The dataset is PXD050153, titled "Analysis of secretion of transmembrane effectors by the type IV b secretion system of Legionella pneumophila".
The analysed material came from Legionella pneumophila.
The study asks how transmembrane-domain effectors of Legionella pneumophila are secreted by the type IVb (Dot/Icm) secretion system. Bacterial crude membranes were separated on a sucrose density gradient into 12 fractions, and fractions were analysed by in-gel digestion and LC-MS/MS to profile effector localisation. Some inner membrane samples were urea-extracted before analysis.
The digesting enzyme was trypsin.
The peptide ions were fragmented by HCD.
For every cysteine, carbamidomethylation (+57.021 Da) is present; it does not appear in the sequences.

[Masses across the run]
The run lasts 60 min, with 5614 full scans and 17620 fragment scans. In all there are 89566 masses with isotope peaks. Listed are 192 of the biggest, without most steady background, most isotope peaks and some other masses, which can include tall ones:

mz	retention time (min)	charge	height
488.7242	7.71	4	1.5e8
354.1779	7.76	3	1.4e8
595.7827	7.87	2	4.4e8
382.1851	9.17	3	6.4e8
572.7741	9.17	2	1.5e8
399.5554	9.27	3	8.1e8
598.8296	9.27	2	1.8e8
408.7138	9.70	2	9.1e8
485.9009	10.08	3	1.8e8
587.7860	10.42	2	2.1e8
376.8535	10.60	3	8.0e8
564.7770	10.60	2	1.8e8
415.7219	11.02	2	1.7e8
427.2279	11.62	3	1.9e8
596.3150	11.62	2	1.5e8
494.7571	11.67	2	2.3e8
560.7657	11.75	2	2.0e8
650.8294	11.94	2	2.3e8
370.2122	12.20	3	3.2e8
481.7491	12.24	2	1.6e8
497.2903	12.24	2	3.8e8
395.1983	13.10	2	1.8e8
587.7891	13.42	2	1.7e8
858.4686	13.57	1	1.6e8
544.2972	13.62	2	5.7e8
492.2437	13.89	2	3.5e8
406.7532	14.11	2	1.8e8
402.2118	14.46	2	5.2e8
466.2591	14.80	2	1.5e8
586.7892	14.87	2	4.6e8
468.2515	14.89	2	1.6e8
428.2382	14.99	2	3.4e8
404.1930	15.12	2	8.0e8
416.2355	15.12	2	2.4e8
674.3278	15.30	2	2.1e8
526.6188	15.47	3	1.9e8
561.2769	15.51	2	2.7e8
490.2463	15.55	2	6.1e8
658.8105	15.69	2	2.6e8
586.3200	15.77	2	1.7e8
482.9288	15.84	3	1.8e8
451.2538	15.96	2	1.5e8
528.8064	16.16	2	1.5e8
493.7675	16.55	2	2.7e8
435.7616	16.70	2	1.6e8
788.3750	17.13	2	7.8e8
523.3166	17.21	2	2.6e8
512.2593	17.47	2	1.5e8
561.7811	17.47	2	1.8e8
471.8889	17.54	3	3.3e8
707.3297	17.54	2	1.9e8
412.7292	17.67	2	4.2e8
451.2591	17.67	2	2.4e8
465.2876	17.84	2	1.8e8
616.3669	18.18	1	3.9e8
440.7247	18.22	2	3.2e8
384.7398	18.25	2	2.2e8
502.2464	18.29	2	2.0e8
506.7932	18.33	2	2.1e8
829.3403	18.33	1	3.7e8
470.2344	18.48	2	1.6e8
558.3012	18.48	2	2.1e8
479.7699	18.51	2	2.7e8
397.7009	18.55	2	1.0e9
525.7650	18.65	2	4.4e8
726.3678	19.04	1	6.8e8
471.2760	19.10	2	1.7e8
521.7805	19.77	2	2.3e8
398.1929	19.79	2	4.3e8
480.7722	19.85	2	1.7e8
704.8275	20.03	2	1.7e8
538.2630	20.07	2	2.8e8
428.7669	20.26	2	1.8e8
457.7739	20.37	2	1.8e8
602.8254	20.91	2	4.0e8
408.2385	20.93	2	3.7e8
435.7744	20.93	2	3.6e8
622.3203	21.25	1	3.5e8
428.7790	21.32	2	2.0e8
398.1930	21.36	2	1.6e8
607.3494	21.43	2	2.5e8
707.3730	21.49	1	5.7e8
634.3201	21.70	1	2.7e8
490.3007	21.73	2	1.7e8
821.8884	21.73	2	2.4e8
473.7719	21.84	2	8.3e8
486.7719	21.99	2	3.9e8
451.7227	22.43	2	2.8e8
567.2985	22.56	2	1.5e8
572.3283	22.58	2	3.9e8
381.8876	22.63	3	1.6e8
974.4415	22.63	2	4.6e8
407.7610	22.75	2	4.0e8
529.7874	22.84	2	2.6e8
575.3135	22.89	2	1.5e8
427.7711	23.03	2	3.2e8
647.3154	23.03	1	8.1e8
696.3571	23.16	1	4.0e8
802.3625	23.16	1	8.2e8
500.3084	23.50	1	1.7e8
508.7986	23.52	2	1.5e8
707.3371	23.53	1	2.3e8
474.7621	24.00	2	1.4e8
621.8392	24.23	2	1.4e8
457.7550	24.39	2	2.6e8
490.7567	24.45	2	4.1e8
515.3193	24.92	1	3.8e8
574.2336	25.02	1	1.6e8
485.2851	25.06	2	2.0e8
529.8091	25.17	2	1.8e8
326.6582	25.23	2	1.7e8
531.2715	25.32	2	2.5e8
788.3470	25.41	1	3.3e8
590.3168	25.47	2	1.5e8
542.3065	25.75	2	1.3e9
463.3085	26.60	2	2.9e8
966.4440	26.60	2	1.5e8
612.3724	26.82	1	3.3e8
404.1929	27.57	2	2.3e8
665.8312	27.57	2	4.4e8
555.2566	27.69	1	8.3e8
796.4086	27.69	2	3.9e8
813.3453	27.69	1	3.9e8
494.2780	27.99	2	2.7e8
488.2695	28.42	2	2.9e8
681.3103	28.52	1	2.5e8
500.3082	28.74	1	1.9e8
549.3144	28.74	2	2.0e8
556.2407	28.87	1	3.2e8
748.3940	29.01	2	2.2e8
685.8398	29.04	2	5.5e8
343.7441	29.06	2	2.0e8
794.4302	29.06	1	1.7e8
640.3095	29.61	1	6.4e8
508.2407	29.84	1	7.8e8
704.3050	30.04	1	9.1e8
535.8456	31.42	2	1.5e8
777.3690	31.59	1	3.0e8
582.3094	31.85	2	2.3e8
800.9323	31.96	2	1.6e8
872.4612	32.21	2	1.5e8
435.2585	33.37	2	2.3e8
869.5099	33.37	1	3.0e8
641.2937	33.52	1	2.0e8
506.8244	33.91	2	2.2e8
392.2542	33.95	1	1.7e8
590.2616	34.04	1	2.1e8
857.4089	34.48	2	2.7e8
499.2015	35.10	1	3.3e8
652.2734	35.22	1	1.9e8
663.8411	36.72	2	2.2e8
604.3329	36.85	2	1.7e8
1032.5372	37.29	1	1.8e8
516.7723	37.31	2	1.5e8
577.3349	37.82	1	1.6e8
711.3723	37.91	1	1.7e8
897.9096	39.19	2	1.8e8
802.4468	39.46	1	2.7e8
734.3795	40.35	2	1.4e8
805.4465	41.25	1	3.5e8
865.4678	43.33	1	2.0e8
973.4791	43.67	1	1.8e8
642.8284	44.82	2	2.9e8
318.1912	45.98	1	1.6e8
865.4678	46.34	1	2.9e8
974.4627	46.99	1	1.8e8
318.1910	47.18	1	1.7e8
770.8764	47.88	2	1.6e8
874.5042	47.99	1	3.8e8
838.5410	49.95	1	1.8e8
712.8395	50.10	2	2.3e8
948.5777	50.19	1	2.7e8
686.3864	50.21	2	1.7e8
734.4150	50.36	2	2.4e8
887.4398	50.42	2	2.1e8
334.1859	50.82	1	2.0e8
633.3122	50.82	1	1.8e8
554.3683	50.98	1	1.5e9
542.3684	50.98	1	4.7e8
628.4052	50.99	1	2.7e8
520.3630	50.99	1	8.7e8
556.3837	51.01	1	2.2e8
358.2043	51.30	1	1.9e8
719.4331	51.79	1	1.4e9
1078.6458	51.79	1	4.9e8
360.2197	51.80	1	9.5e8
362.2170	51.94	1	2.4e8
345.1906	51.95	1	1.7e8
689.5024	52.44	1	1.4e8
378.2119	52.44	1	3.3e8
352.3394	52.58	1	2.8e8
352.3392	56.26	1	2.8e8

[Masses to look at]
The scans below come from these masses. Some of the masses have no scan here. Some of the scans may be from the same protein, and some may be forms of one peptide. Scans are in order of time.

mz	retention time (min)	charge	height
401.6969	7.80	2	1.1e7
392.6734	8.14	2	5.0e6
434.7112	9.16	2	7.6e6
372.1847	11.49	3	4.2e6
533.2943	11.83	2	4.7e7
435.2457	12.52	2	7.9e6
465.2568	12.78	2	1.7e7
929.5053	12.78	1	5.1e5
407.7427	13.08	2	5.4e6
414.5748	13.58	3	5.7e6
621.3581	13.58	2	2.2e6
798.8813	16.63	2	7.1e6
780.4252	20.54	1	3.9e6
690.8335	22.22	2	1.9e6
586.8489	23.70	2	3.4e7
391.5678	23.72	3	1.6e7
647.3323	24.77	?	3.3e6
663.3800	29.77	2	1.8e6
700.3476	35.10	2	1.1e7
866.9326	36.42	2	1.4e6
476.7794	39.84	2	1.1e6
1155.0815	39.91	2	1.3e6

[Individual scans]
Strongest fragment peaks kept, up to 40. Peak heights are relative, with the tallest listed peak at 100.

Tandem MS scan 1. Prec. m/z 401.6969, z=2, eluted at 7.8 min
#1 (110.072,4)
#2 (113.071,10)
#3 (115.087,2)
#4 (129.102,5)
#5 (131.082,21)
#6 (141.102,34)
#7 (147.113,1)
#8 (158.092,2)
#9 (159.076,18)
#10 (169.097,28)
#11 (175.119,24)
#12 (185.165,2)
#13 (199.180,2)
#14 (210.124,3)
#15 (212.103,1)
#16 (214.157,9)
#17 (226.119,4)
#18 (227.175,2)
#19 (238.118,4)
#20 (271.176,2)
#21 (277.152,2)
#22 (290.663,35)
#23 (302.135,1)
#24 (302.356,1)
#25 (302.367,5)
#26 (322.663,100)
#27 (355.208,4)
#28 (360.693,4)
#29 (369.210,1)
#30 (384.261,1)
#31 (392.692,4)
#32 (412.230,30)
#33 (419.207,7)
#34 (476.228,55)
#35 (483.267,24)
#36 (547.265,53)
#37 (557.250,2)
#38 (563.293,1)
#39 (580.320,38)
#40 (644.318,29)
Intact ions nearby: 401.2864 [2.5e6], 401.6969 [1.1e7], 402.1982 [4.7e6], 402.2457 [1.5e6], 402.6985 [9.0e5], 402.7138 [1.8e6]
Matched peaks: 175.12 = y1 +R, 419.21 = y3 +PM(+15.99), 476.23 = y4 +G, 547.27 = y5 +A, 644.32 = y6 +P, 322.66 = y6²⁺, 159.08 = b2 +GT, 158.09 = y1-NH3, 355.21 = y3-CH4SO, 412.23 = y4-CH4SO, 483.27 = y5-CH4SO, 580.32 = y6-CH4SO, 290.66 = y6-CH4SO²⁺, 238.12 = b3-H2O, 131.08 = a2, 392.69 = p-H2O²⁺, 141.10 = int PA-CO, 169.10 = int PA, 226.12 = int PAG
Candidate: GTPAGPM(+15.99)R
Probability: 99%
Other contenders: none close

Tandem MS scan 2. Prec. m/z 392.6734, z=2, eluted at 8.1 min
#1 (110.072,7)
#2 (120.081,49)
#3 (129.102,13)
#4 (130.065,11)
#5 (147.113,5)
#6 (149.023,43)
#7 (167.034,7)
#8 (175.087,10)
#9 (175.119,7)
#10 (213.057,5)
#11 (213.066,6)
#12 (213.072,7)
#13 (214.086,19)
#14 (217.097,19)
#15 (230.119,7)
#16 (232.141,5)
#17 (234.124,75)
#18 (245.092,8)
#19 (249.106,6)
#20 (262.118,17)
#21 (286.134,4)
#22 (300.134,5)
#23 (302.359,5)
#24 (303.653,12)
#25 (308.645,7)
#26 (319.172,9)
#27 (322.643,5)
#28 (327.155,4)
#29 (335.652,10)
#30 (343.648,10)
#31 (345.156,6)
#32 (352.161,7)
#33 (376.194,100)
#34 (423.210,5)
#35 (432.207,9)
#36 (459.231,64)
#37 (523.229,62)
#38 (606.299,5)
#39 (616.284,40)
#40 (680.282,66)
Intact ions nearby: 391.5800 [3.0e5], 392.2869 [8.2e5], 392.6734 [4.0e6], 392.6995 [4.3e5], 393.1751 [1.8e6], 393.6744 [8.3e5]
Matched peaks: 175.12 = y1 +R, 232.14 = y2 +G, 319.17 = y3 +S, 376.19 = y4 +G, 523.23 = y5 +M(+15.99), 335.65 = y6²⁺ +F, 262.12 = b2 +NF, 459.23 = y5-CH4SO, 606.30 = y6-CH4SO, 303.65 = y6-CH4SO²⁺, 245.09 = b2-NH3, 345.16 = b3-CH4SO, 234.12 = a2, 120.08 = imm. F
Candidate: NFM(+15.99)GSGR
Probability: 99%
Other contenders: none close

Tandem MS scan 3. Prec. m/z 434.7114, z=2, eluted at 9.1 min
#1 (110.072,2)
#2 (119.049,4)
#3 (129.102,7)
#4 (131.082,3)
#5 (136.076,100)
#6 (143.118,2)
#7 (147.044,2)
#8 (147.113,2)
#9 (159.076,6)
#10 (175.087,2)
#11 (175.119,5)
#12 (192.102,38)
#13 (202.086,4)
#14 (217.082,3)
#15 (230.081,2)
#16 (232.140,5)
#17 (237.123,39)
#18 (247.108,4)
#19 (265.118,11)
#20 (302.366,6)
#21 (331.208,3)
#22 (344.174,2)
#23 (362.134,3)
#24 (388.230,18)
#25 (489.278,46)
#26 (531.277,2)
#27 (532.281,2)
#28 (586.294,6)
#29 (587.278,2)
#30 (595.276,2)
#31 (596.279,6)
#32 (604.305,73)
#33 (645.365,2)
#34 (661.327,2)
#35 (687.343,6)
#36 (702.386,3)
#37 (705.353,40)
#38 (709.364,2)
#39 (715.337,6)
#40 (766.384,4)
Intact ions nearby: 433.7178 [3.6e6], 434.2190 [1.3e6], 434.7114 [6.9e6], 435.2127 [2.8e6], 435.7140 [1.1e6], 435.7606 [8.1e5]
Matched peaks: 175.12 = y1 +R, 232.14 = y2 +G, 331.21 = y3 +V, 388.23 = y4 +G, 489.28 = y5 +T, 604.31 = y6 +D, 705.35 = y7 +T, 265.12 = b2 +YT, 586.29 = y6-H2O, 587.28 = y6-NH3, 687.34 = y7-H2O, 344.17 = y7-H2O²⁺, 247.11 = b2-H2O, 362.13 = b3-H2O, 237.12 = a2, 131.08 = int TG-CO, 159.08 = int TG, 217.08 = int TD, 136.08 = imm. Y
Candidate: YTDTGVGR
Probability: 99%
Other contenders: none close

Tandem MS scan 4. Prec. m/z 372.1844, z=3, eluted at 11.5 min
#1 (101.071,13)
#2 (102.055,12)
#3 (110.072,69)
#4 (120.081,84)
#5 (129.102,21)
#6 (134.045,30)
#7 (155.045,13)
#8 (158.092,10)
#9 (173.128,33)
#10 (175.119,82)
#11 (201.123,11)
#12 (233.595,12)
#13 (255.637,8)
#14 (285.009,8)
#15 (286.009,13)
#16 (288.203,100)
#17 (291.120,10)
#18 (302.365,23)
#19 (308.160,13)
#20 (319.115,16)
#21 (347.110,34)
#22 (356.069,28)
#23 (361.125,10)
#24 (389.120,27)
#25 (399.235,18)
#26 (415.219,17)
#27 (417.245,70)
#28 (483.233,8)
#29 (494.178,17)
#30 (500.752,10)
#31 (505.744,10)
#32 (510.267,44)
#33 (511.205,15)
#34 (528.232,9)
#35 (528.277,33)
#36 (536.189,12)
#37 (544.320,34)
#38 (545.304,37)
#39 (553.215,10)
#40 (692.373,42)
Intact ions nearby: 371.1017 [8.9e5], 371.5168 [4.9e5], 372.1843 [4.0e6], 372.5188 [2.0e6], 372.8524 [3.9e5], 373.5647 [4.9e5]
Matched peaks: 175.12 = y1 +R, 288.20 = y2 +I, 417.25 = y3 +E, 545.30 = y4 +Q, 692.37 = y5 +F, 415.22 = y6²⁺ +H, 500.75 = y8²⁺ +GN, 158.09 = y1-NH3, 399.24 = y3-H2O, 528.28 = y4-NH3, 155.05 = b2-NH3, 553.22 = b5-NH3, 101.07 = imm. Q, 102.06 = imm. E, 110.07 = imm. H, 120.08 = imm. F
Candidate: NGNHFQEIR
Probability: 99%
Other contenders: none close

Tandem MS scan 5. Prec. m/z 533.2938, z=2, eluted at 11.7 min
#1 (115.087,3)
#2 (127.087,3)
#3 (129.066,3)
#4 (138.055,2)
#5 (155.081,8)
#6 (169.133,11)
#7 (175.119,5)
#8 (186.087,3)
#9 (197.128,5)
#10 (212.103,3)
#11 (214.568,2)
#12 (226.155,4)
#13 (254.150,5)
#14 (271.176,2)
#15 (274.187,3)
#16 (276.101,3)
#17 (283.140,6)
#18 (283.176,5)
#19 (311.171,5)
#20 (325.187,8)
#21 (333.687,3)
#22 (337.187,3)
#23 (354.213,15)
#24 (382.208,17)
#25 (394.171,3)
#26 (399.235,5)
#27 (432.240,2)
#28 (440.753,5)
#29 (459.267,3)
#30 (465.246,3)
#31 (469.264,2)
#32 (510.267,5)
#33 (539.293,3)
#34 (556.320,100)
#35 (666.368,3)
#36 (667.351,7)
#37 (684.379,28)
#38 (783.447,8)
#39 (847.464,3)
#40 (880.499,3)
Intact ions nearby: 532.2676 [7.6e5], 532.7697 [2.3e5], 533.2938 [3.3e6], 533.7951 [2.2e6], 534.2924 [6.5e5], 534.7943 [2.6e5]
Matched peaks: 175.12 = y1 +R, 274.19 = y2 +V, 459.27 = y4 +GQ, 556.32 = y5 +P, 684.38 = y6 +Q, 783.45 = y7 +V, 880.50 = y8 +P, 440.75 = y8²⁺, 469.26 = y9²⁺ +G, 129.07 = b2 +AG, 186.09 = b3 +G, 283.14 = b4 +P, 382.21 = b5 +V, 510.27 = b6 +Q, 539.29 = y5-NH3, 667.35 = y6-NH3, 432.24 = y8-NH3²⁺, 354.21 = a5, 127.09 = int GP-CO, 155.08 = int GP, 169.13 = int PV-CO, 197.13 = int PV, 212.10 = int GGP, 254.15 = int GPV, 311.17 = int GGPV, 325.19 = int PVQ
Candidate: AGGPVQPGQVR
Probability: 99%
Other contenders: none close

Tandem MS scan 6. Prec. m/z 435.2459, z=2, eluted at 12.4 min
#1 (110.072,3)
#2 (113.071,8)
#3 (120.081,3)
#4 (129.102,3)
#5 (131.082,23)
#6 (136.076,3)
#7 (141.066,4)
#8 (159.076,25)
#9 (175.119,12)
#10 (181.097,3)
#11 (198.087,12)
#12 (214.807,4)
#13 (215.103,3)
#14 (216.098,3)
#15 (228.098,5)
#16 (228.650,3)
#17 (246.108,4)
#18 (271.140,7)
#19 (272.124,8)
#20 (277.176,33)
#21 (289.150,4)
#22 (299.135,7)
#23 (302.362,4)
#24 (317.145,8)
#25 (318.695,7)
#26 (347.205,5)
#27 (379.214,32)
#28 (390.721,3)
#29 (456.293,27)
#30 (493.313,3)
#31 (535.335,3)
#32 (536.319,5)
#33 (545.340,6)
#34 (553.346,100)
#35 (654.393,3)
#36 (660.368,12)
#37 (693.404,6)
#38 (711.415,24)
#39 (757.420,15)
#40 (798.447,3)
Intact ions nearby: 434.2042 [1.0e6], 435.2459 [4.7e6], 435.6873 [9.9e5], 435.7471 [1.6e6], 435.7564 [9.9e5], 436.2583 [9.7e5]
Matched peaks: 175.12 = y1 +R, 456.29 = y4 +PAL, 228.65 = y4²⁺, 553.35 = y5 +P, 277.18 = y5²⁺, 654.39 = y6 +T, 711.42 = y7 +G, 798.45 = y8 +S, 159.08 = b2 +AS, 216.10 = b3 +G, 317.15 = b4 +T, 536.32 = y5-NH3, 318.70 = y6-H2O²⁺, 693.40 = y7-H2O, 347.21 = y7-H2O²⁺, 390.72 = y8-H2O²⁺, 141.07 = b2-H2O, 198.09 = b3-H2O, 299.14 = b4-H2O, 131.08 = a2, 289.15 = a4, 228.10 = int SGT-H2O, 246.11 = int SGT
Candidate: ASGTPPALR
Probability: 99%
Other contenders: none close

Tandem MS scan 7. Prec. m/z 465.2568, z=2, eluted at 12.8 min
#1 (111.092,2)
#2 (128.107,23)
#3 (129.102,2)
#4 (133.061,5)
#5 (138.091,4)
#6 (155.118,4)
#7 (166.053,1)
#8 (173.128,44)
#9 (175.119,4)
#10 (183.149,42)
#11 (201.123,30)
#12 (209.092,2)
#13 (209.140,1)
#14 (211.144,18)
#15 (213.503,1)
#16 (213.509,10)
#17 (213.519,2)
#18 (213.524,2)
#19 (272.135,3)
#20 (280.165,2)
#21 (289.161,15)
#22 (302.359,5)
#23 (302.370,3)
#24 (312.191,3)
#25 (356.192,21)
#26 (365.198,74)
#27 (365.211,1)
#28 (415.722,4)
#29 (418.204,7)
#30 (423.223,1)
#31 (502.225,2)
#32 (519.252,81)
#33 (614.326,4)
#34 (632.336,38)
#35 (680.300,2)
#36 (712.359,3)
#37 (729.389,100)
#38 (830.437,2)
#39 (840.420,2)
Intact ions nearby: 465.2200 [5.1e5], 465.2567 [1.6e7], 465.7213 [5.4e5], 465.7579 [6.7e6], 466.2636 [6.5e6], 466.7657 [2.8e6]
Matched peaks: 175.12 = y1 +R, 289.16 = y2 +N, 418.20 = y3 +E, 519.25 = y4 +T, 632.34 = y5 +L, 729.39 = y6 +P, 365.20 = y6²⁺, 830.44 = y7 +T, 415.72 = y7²⁺, 201.12 = b2 +VT, 272.14 = y2-NH3, 502.23 = y4-NH3, 614.33 = y5-H2O, 712.36 = y6-NH3, 356.19 = y6-H2O²⁺, 280.17 = b3-H2O, 173.13 = a2, 183.15 = int PL-CO, 211.14 = int PL, 312.19 = int TPL
Candidate: VTPLTENR
Probability: 99%
Other contenders: none close

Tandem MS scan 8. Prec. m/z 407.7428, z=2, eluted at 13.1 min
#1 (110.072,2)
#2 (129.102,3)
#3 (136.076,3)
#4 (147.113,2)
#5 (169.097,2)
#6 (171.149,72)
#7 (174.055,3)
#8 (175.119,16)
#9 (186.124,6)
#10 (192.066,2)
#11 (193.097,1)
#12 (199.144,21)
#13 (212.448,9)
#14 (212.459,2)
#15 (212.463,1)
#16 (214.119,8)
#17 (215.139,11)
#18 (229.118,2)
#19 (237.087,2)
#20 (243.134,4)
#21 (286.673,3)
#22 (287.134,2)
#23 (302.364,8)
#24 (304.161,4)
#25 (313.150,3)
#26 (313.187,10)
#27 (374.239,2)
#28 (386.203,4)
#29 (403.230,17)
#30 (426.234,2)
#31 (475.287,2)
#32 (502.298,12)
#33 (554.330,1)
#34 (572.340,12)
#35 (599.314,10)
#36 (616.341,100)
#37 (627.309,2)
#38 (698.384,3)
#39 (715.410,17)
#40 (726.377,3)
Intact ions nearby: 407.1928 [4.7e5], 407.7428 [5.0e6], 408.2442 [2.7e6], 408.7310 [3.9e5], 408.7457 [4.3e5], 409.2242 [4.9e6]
Matched peaks: 175.12 = y1 +R, 304.16 = y2 +E, 403.23 = y3 +V, 502.30 = y4 +V, 616.34 = y5 +N, 715.41 = y6 +V, 199.14 = b2 +VV, 313.19 = b3 +N, 287.13 = y2-NH3, 386.20 = y3-NH3, 599.31 = y5-NH3, 698.38 = y6-NH3, 171.15 = a2, 186.12 = int VN-CO, 214.12 = int VN, 229.12 = int VE
Candidate: VVNVVER
Probability: 99%
Other contenders: none close

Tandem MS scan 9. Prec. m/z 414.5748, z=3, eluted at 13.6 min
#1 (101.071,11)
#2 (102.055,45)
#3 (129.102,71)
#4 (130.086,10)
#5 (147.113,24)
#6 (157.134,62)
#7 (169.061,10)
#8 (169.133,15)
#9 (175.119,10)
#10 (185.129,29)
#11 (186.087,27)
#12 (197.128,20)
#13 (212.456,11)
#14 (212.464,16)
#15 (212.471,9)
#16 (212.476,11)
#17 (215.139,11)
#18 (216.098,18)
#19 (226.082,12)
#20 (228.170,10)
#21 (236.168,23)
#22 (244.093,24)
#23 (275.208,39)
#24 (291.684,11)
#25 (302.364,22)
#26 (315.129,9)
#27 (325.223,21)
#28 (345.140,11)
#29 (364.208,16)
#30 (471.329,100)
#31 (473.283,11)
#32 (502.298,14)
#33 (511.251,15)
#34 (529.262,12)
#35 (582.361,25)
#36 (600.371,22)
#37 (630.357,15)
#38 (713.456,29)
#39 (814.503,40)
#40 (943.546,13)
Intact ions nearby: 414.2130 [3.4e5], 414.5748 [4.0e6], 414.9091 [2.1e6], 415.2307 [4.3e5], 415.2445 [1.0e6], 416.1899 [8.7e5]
Matched peaks: 147.11 = y1 +K, 275.21 = y2 +K, 471.33 = y4 +PV, 236.17 = y4²⁺, 600.37 = y5 +E, 713.46 = y6 +L, 814.50 = y7 +T, 943.55 = y8 +E, 185.13 = b2 +LA, 529.26 = b5 +NET, 129.10 = y1-H2O, 130.09 = y1-NH3, 582.36 = y5-H2O, 291.68 = y5-H2O²⁺, 511.25 = b5-H2O, 157.13 = a2, 169.13 = int PV-CO, 186.09 = int AN, 197.13 = int PV, 215.14 = int TL, 216.10 = int NE-CO, 226.08 = int NE-H2O, 228.17 = int VK, 244.09 = int NE, 315.13 = int ANE, 325.22 = int PVK, 345.14 = int NET, 102.06 = imm. E
Candidate: LANETLEPVKK
Probability: 99%
Other contenders: none close

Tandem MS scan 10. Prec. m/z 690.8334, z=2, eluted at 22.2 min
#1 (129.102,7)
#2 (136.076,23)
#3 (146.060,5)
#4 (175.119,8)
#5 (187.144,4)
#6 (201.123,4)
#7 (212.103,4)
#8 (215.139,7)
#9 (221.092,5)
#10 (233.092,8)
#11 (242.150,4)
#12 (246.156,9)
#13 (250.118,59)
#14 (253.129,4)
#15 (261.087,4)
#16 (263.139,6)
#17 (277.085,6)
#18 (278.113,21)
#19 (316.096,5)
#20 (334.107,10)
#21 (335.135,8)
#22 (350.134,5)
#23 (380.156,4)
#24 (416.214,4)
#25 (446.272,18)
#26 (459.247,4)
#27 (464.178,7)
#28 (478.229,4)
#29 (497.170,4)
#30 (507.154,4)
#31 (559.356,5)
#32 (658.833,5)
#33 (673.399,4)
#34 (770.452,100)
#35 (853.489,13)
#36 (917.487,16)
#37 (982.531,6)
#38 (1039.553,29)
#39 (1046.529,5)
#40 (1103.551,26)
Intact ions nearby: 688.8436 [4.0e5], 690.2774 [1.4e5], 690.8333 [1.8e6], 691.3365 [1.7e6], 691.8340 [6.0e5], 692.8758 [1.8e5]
Matched peaks: 175.12 = y1 +R, 246.16 = y2 +A, 446.27 = y4 +SI, 559.36 = y5 +I, 673.40 = y6 +N, 770.45 = y7 +P, 917.49 = y8 +M(+15.99), 459.25 = y8²⁺, 1046.53 = y9 +E, 1103.55 = y10 +G, 278.11 = b2 +NY, 335.14 = b3 +G, 464.18 = b4 +E, 853.49 = y8-CH4SO, 982.53 = y9-CH4SO, 1039.55 = y10-CH4SO, 261.09 = b2-NH3, 250.12 = a2, 658.83 = p-CH4SO²⁺, 201.12 = int IS, 212.10 = int PN, 221.09 = int YG, 277.09 = int EM(+15.99), 316.10 = int GEM(+15.99)-H2O, 334.11 = int GEM(+15.99), 350.13 = int YGE, 497.17 = int YGEM(+15.99), 136.08 = imm. Y
Candidate: NYGEM(+15.99)PNISIAR
Probability: 99%
Other contenders: none close

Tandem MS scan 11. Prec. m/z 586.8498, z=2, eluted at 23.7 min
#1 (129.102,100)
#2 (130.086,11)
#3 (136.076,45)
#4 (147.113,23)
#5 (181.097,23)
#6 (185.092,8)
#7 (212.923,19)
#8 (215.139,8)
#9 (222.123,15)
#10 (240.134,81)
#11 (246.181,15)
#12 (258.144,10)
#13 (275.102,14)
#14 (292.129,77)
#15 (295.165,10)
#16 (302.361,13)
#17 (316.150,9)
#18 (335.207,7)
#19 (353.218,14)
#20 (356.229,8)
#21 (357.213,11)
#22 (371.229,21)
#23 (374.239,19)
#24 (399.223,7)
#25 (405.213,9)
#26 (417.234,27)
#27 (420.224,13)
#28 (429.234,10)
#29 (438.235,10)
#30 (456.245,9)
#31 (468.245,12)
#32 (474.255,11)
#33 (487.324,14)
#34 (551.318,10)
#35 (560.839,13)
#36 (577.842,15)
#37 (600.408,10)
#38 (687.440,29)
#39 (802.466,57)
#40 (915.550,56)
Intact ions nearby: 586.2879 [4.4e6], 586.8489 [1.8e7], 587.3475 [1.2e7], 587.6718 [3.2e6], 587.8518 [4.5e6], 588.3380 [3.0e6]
Matched peaks: 147.11 = y1 +K, 246.18 = y2 +V, 374.24 = y3 +Q, 487.32 = y4 +I, 600.41 = y5 +L, 687.44 = y6 +S, 802.47 = y7 +D, 915.55 = y8 +I, 258.14 = b2 +EK, 371.23 = b3 +I, 129.10 = y1-H2O, 130.09 = y1-NH3, 356.23 = y3-H2O, 357.21 = y3-NH3, 240.13 = b2-H2O, 353.22 = b3-H2O, 468.25 = b4-H2O, 577.84 = p-H2O²⁺, 316.15 = int IDS, 429.23 = int IDSL
Candidate: EKIDSLIQVK
Probability: 99%
Other contenders: none close

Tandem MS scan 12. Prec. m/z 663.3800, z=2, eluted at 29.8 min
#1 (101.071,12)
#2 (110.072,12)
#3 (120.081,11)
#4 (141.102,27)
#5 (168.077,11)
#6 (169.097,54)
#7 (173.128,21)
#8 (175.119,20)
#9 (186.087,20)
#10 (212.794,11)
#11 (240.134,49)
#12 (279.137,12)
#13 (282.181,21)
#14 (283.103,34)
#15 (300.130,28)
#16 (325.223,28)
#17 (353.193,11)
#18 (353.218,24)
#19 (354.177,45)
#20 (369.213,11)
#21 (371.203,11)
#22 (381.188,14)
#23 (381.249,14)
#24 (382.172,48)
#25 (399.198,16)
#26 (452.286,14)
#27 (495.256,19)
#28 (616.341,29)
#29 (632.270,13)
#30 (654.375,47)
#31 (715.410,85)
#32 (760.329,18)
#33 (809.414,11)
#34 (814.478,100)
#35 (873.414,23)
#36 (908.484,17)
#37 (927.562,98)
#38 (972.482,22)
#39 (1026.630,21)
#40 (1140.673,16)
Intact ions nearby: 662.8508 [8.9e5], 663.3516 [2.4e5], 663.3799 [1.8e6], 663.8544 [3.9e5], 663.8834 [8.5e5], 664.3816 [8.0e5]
Compared with scan 8, the neutral mass is about 511.27 Da heavier. Shared peaks include scan 8's y1, y5 and y6.
Matched peaks: 175.12 = y1 +R, 616.34 = y5, 715.41 = y6 +V, 814.48 = y7 +V, 927.56 = y8 +L, 1026.63 = y9 +V, 1140.67 = y10 +N, 186.09 = b2 +QG, 300.13 = b3 +N, 399.20 = b4 +V, 168.08 = b2-H2O, 283.10 = b3-NH3, 381.19 = b4-H2O, 382.17 = b4-NH3, 495.26 = b5-NH3, 101.07 = a1, 371.20 = a4, 654.38 = p-H2O²⁺
Candidate: QGNVLVVNVVER
Probability: 99%
Other contenders: none close

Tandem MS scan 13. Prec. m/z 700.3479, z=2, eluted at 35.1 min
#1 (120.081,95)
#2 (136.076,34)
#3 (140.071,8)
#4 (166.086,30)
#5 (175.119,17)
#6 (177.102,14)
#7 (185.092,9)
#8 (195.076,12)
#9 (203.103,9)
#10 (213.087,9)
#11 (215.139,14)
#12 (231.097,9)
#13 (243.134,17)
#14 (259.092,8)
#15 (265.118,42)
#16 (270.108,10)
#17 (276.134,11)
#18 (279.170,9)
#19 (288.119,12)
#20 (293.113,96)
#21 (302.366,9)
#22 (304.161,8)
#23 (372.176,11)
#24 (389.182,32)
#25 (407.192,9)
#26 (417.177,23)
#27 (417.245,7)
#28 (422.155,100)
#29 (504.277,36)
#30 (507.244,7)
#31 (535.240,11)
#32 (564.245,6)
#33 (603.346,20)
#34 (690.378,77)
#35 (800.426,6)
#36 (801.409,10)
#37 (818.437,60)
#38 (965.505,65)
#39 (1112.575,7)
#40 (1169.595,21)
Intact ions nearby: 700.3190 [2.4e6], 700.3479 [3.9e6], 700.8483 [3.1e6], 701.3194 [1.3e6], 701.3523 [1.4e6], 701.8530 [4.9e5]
Matched peaks: 175.12 = y1 +R, 304.16 = y2 +E, 417.25 = y3 +L, 504.28 = y4 +S, 603.35 = y5 +V, 690.38 = y6 +S, 818.44 = y7 +Q, 965.51 = y8 +F, 1112.58 = y9 +F, 1169.60 = y10 +G, 231.10 = b2 +ET, 288.12 = b3 +G, 800.43 = y7-H2O, 801.41 = y7-NH3, 213.09 = b2-H2O, 270.11 = b3-H2O, 417.18 = b4-H2O, 564.25 = b5-H2O, 203.10 = a2, 215.14 = int LE-CO, 243.13 = int LE, 276.13 = int FQ, 120.08 = imm. F
Candidate: ETGFFQSVSLER
Probability: 99%
Other contenders: none close

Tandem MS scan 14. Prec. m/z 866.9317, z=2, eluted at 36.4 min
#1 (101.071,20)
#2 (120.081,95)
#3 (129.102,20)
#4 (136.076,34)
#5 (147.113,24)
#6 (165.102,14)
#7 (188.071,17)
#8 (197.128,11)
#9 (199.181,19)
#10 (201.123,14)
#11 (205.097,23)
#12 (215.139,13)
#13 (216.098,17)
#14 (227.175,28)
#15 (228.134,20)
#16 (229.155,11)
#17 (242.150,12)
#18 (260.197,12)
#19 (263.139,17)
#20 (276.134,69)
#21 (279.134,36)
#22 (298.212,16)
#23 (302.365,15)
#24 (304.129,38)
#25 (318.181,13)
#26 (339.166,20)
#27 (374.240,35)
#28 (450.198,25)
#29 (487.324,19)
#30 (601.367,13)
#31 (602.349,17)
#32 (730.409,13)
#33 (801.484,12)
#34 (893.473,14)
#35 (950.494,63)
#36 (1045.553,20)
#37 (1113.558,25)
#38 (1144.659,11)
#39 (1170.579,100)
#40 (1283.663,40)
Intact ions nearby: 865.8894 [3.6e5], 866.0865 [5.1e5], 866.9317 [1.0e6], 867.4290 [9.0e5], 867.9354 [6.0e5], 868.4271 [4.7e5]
Matched peaks: 147.11 = y1 +K, 260.20 = y2 +I, 374.24 = y3 +N, 487.32 = y4 +I, 602.35 = y5 +D, 730.41 = y6 +Q, 893.47 = y7 +Y, 950.49 = y8 +G, 1113.56 = y9 +Y, 1170.58 = y10 +G, 1283.66 = y11 +L, 450.20 = b4, 129.10 = y1-H2O, 304.13 = b3-H2O, 228.13 = int IN, 242.15 = int QL, 276.13 = int FQ, 101.07 = imm. Q, 120.08 = imm. F, 136.08 = imm. Y
Candidate: SSFQLGYGYQDINIK
Probability: 99%
Other contenders: none close

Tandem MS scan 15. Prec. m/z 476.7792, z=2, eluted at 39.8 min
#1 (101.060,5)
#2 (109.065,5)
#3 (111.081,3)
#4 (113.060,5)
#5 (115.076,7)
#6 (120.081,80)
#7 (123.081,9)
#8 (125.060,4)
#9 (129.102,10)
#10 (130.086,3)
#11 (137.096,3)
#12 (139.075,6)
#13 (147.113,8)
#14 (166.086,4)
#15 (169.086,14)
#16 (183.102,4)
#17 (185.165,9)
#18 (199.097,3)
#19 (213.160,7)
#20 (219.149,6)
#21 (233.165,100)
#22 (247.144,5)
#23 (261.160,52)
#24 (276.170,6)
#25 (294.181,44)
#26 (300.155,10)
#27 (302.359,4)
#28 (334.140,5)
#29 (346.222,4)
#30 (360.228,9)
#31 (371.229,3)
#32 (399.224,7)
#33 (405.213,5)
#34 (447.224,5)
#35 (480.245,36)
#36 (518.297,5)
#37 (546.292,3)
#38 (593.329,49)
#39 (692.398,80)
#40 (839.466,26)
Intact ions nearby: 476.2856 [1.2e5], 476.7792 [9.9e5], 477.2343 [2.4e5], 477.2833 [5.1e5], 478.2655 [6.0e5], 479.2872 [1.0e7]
Matched peaks: 147.11 = y1 +K, 294.18 = y2 +F, 480.25 = y4 +GE, 593.33 = y5 +L, 692.40 = y6 +V, 839.47 = y7 +F, 261.16 = b2 +LF, 360.23 = b3 +V, 129.10 = y1-H2O, 130.09 = y1-NH3, 276.17 = y2-H2O, 405.21 = y3-H2O, 233.17 = a2, 185.17 = int VL-CO, 213.16 = int VL, 219.15 = int FV-CO, 247.14 = int FV, 300.16 = int LGE, 334.14 = int GEF, 399.22 = int VLGE, 447.22 = int LGEF, 120.08 = imm. F
Candidate: LFVLGEFK
Probability: 99%
Other contenders: none close

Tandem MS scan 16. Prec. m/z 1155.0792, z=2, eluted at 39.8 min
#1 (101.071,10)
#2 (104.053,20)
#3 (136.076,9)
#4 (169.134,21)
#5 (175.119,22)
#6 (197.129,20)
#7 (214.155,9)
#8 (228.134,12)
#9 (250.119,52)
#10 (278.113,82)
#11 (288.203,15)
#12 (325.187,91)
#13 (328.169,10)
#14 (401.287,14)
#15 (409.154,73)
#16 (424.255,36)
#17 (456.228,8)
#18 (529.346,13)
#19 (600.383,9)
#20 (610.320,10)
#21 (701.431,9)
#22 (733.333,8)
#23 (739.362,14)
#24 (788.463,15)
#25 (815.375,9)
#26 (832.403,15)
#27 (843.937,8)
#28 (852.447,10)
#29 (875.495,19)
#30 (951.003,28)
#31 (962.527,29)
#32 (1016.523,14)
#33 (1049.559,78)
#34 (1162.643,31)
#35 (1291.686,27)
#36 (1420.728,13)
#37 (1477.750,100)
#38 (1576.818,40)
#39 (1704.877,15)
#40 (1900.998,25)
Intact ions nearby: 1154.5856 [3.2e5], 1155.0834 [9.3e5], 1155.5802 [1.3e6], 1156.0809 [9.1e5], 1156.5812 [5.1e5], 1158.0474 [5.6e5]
Matched peaks: 175.12 = y1 +R, 288.20 = y2 +I, 401.29 = y3 +I, 529.35 = y4 +Q, 600.38 = y5 +A, 701.43 = y6 +T, 788.46 = y7 +S, 875.50 = y8 +S, 962.53 = y9 +S, 1049.56 = y10 +S, 1162.64 = y11 +I, 1291.69 = y12 +E, 1420.73 = y13 +E, 1477.75 = y14 +G, 1576.82 = y15 +V, 1704.88 = y16 +Q, 1901.00 = y18 +PV, 951.00 = y18²⁺, 1016.52 = y19²⁺ +M, 278.11 = b2 +NY, 409.15 = b3 +M, 733.33 = b6 +PVQ, 832.40 = b7 +V, 843.94 = y16-H2O²⁺, 815.38 = b7-NH3, 250.12 = a2, 169.13 = int PV-CO, 197.13 = int PV, 228.13 = int VQ, 325.19 = int PVQ, 328.17 = int MPV, 424.26 = int PVQV, 456.23 = int MPVQ, 610.32 = int PVQVGE, 101.07 = imm. Q, 104.05 = imm. M, 136.08 = imm. Y
Candidate: NYMPVQVGEEISSSSTAQIIR
Probability: 99%
Other contenders: none close

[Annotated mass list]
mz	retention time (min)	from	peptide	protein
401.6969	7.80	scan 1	GTPAGPM(+15.99)R	bamA
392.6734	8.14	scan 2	NFM(+15.99)GSGR	bamA
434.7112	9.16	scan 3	YTDTGVGR	bamA
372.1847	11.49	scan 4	NGNHFQEIR	bamA
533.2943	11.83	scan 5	AGGPVQPGQVR	bamA
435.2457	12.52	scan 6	ASGTPPALR	bamA
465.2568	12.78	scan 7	VTPLTENR	bamA
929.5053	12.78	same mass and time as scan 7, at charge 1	VTPLTENR	bamA
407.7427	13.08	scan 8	VVNVVER	bamA
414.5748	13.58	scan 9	LANETLEPVKK	Tetratricopeptide repeat domain 8 (Q5ZXG6)
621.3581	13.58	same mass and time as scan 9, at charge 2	LANETLEPVKK	Tetratricopeptide repeat domain 8 (Q5ZXG6)
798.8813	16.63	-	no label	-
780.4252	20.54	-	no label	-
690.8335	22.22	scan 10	NYGEM(+15.99)PNISIAR	Tetratricopeptide repeat domain 8 (Q5ZXG6)
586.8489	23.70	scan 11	EKIDSLIQVK	bamA
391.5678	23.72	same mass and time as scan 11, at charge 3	EKIDSLIQVK	bamA
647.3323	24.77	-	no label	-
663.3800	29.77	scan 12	QGNVLVVNVVER	bamA
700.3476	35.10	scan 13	ETGFFQSVSLER	bamA
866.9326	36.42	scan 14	SSFQLGYGYQDINIK	bamA
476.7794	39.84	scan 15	LFVLGEFK	Tetratricopeptide repeat domain 8 (Q5ZXG6)
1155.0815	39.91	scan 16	NYMPVQVGEEISSSSTAQIIR	bamA

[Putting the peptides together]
- Scans 1, 2, 3, 4, 5, 6, 7, 8, 11, 12, 13, 14 and 16: 13 peptides of Outer membrane protein assembly factor BamA (bamA, Q5ZY66). These scans cover residues 66-86, 90-113, 177-184, 304-313, 469-475, 499-506, 544-558, 573-581, 664-674 and 727-743 of its 786 residues.
- Scans 9, 10 and 15: 3 peptides of Tetratricopeptide repeat domain 8 (lpg0765, Q5ZXG6). These scans cover residues 242-249, 317-327 and 531-542 of its 598 residues.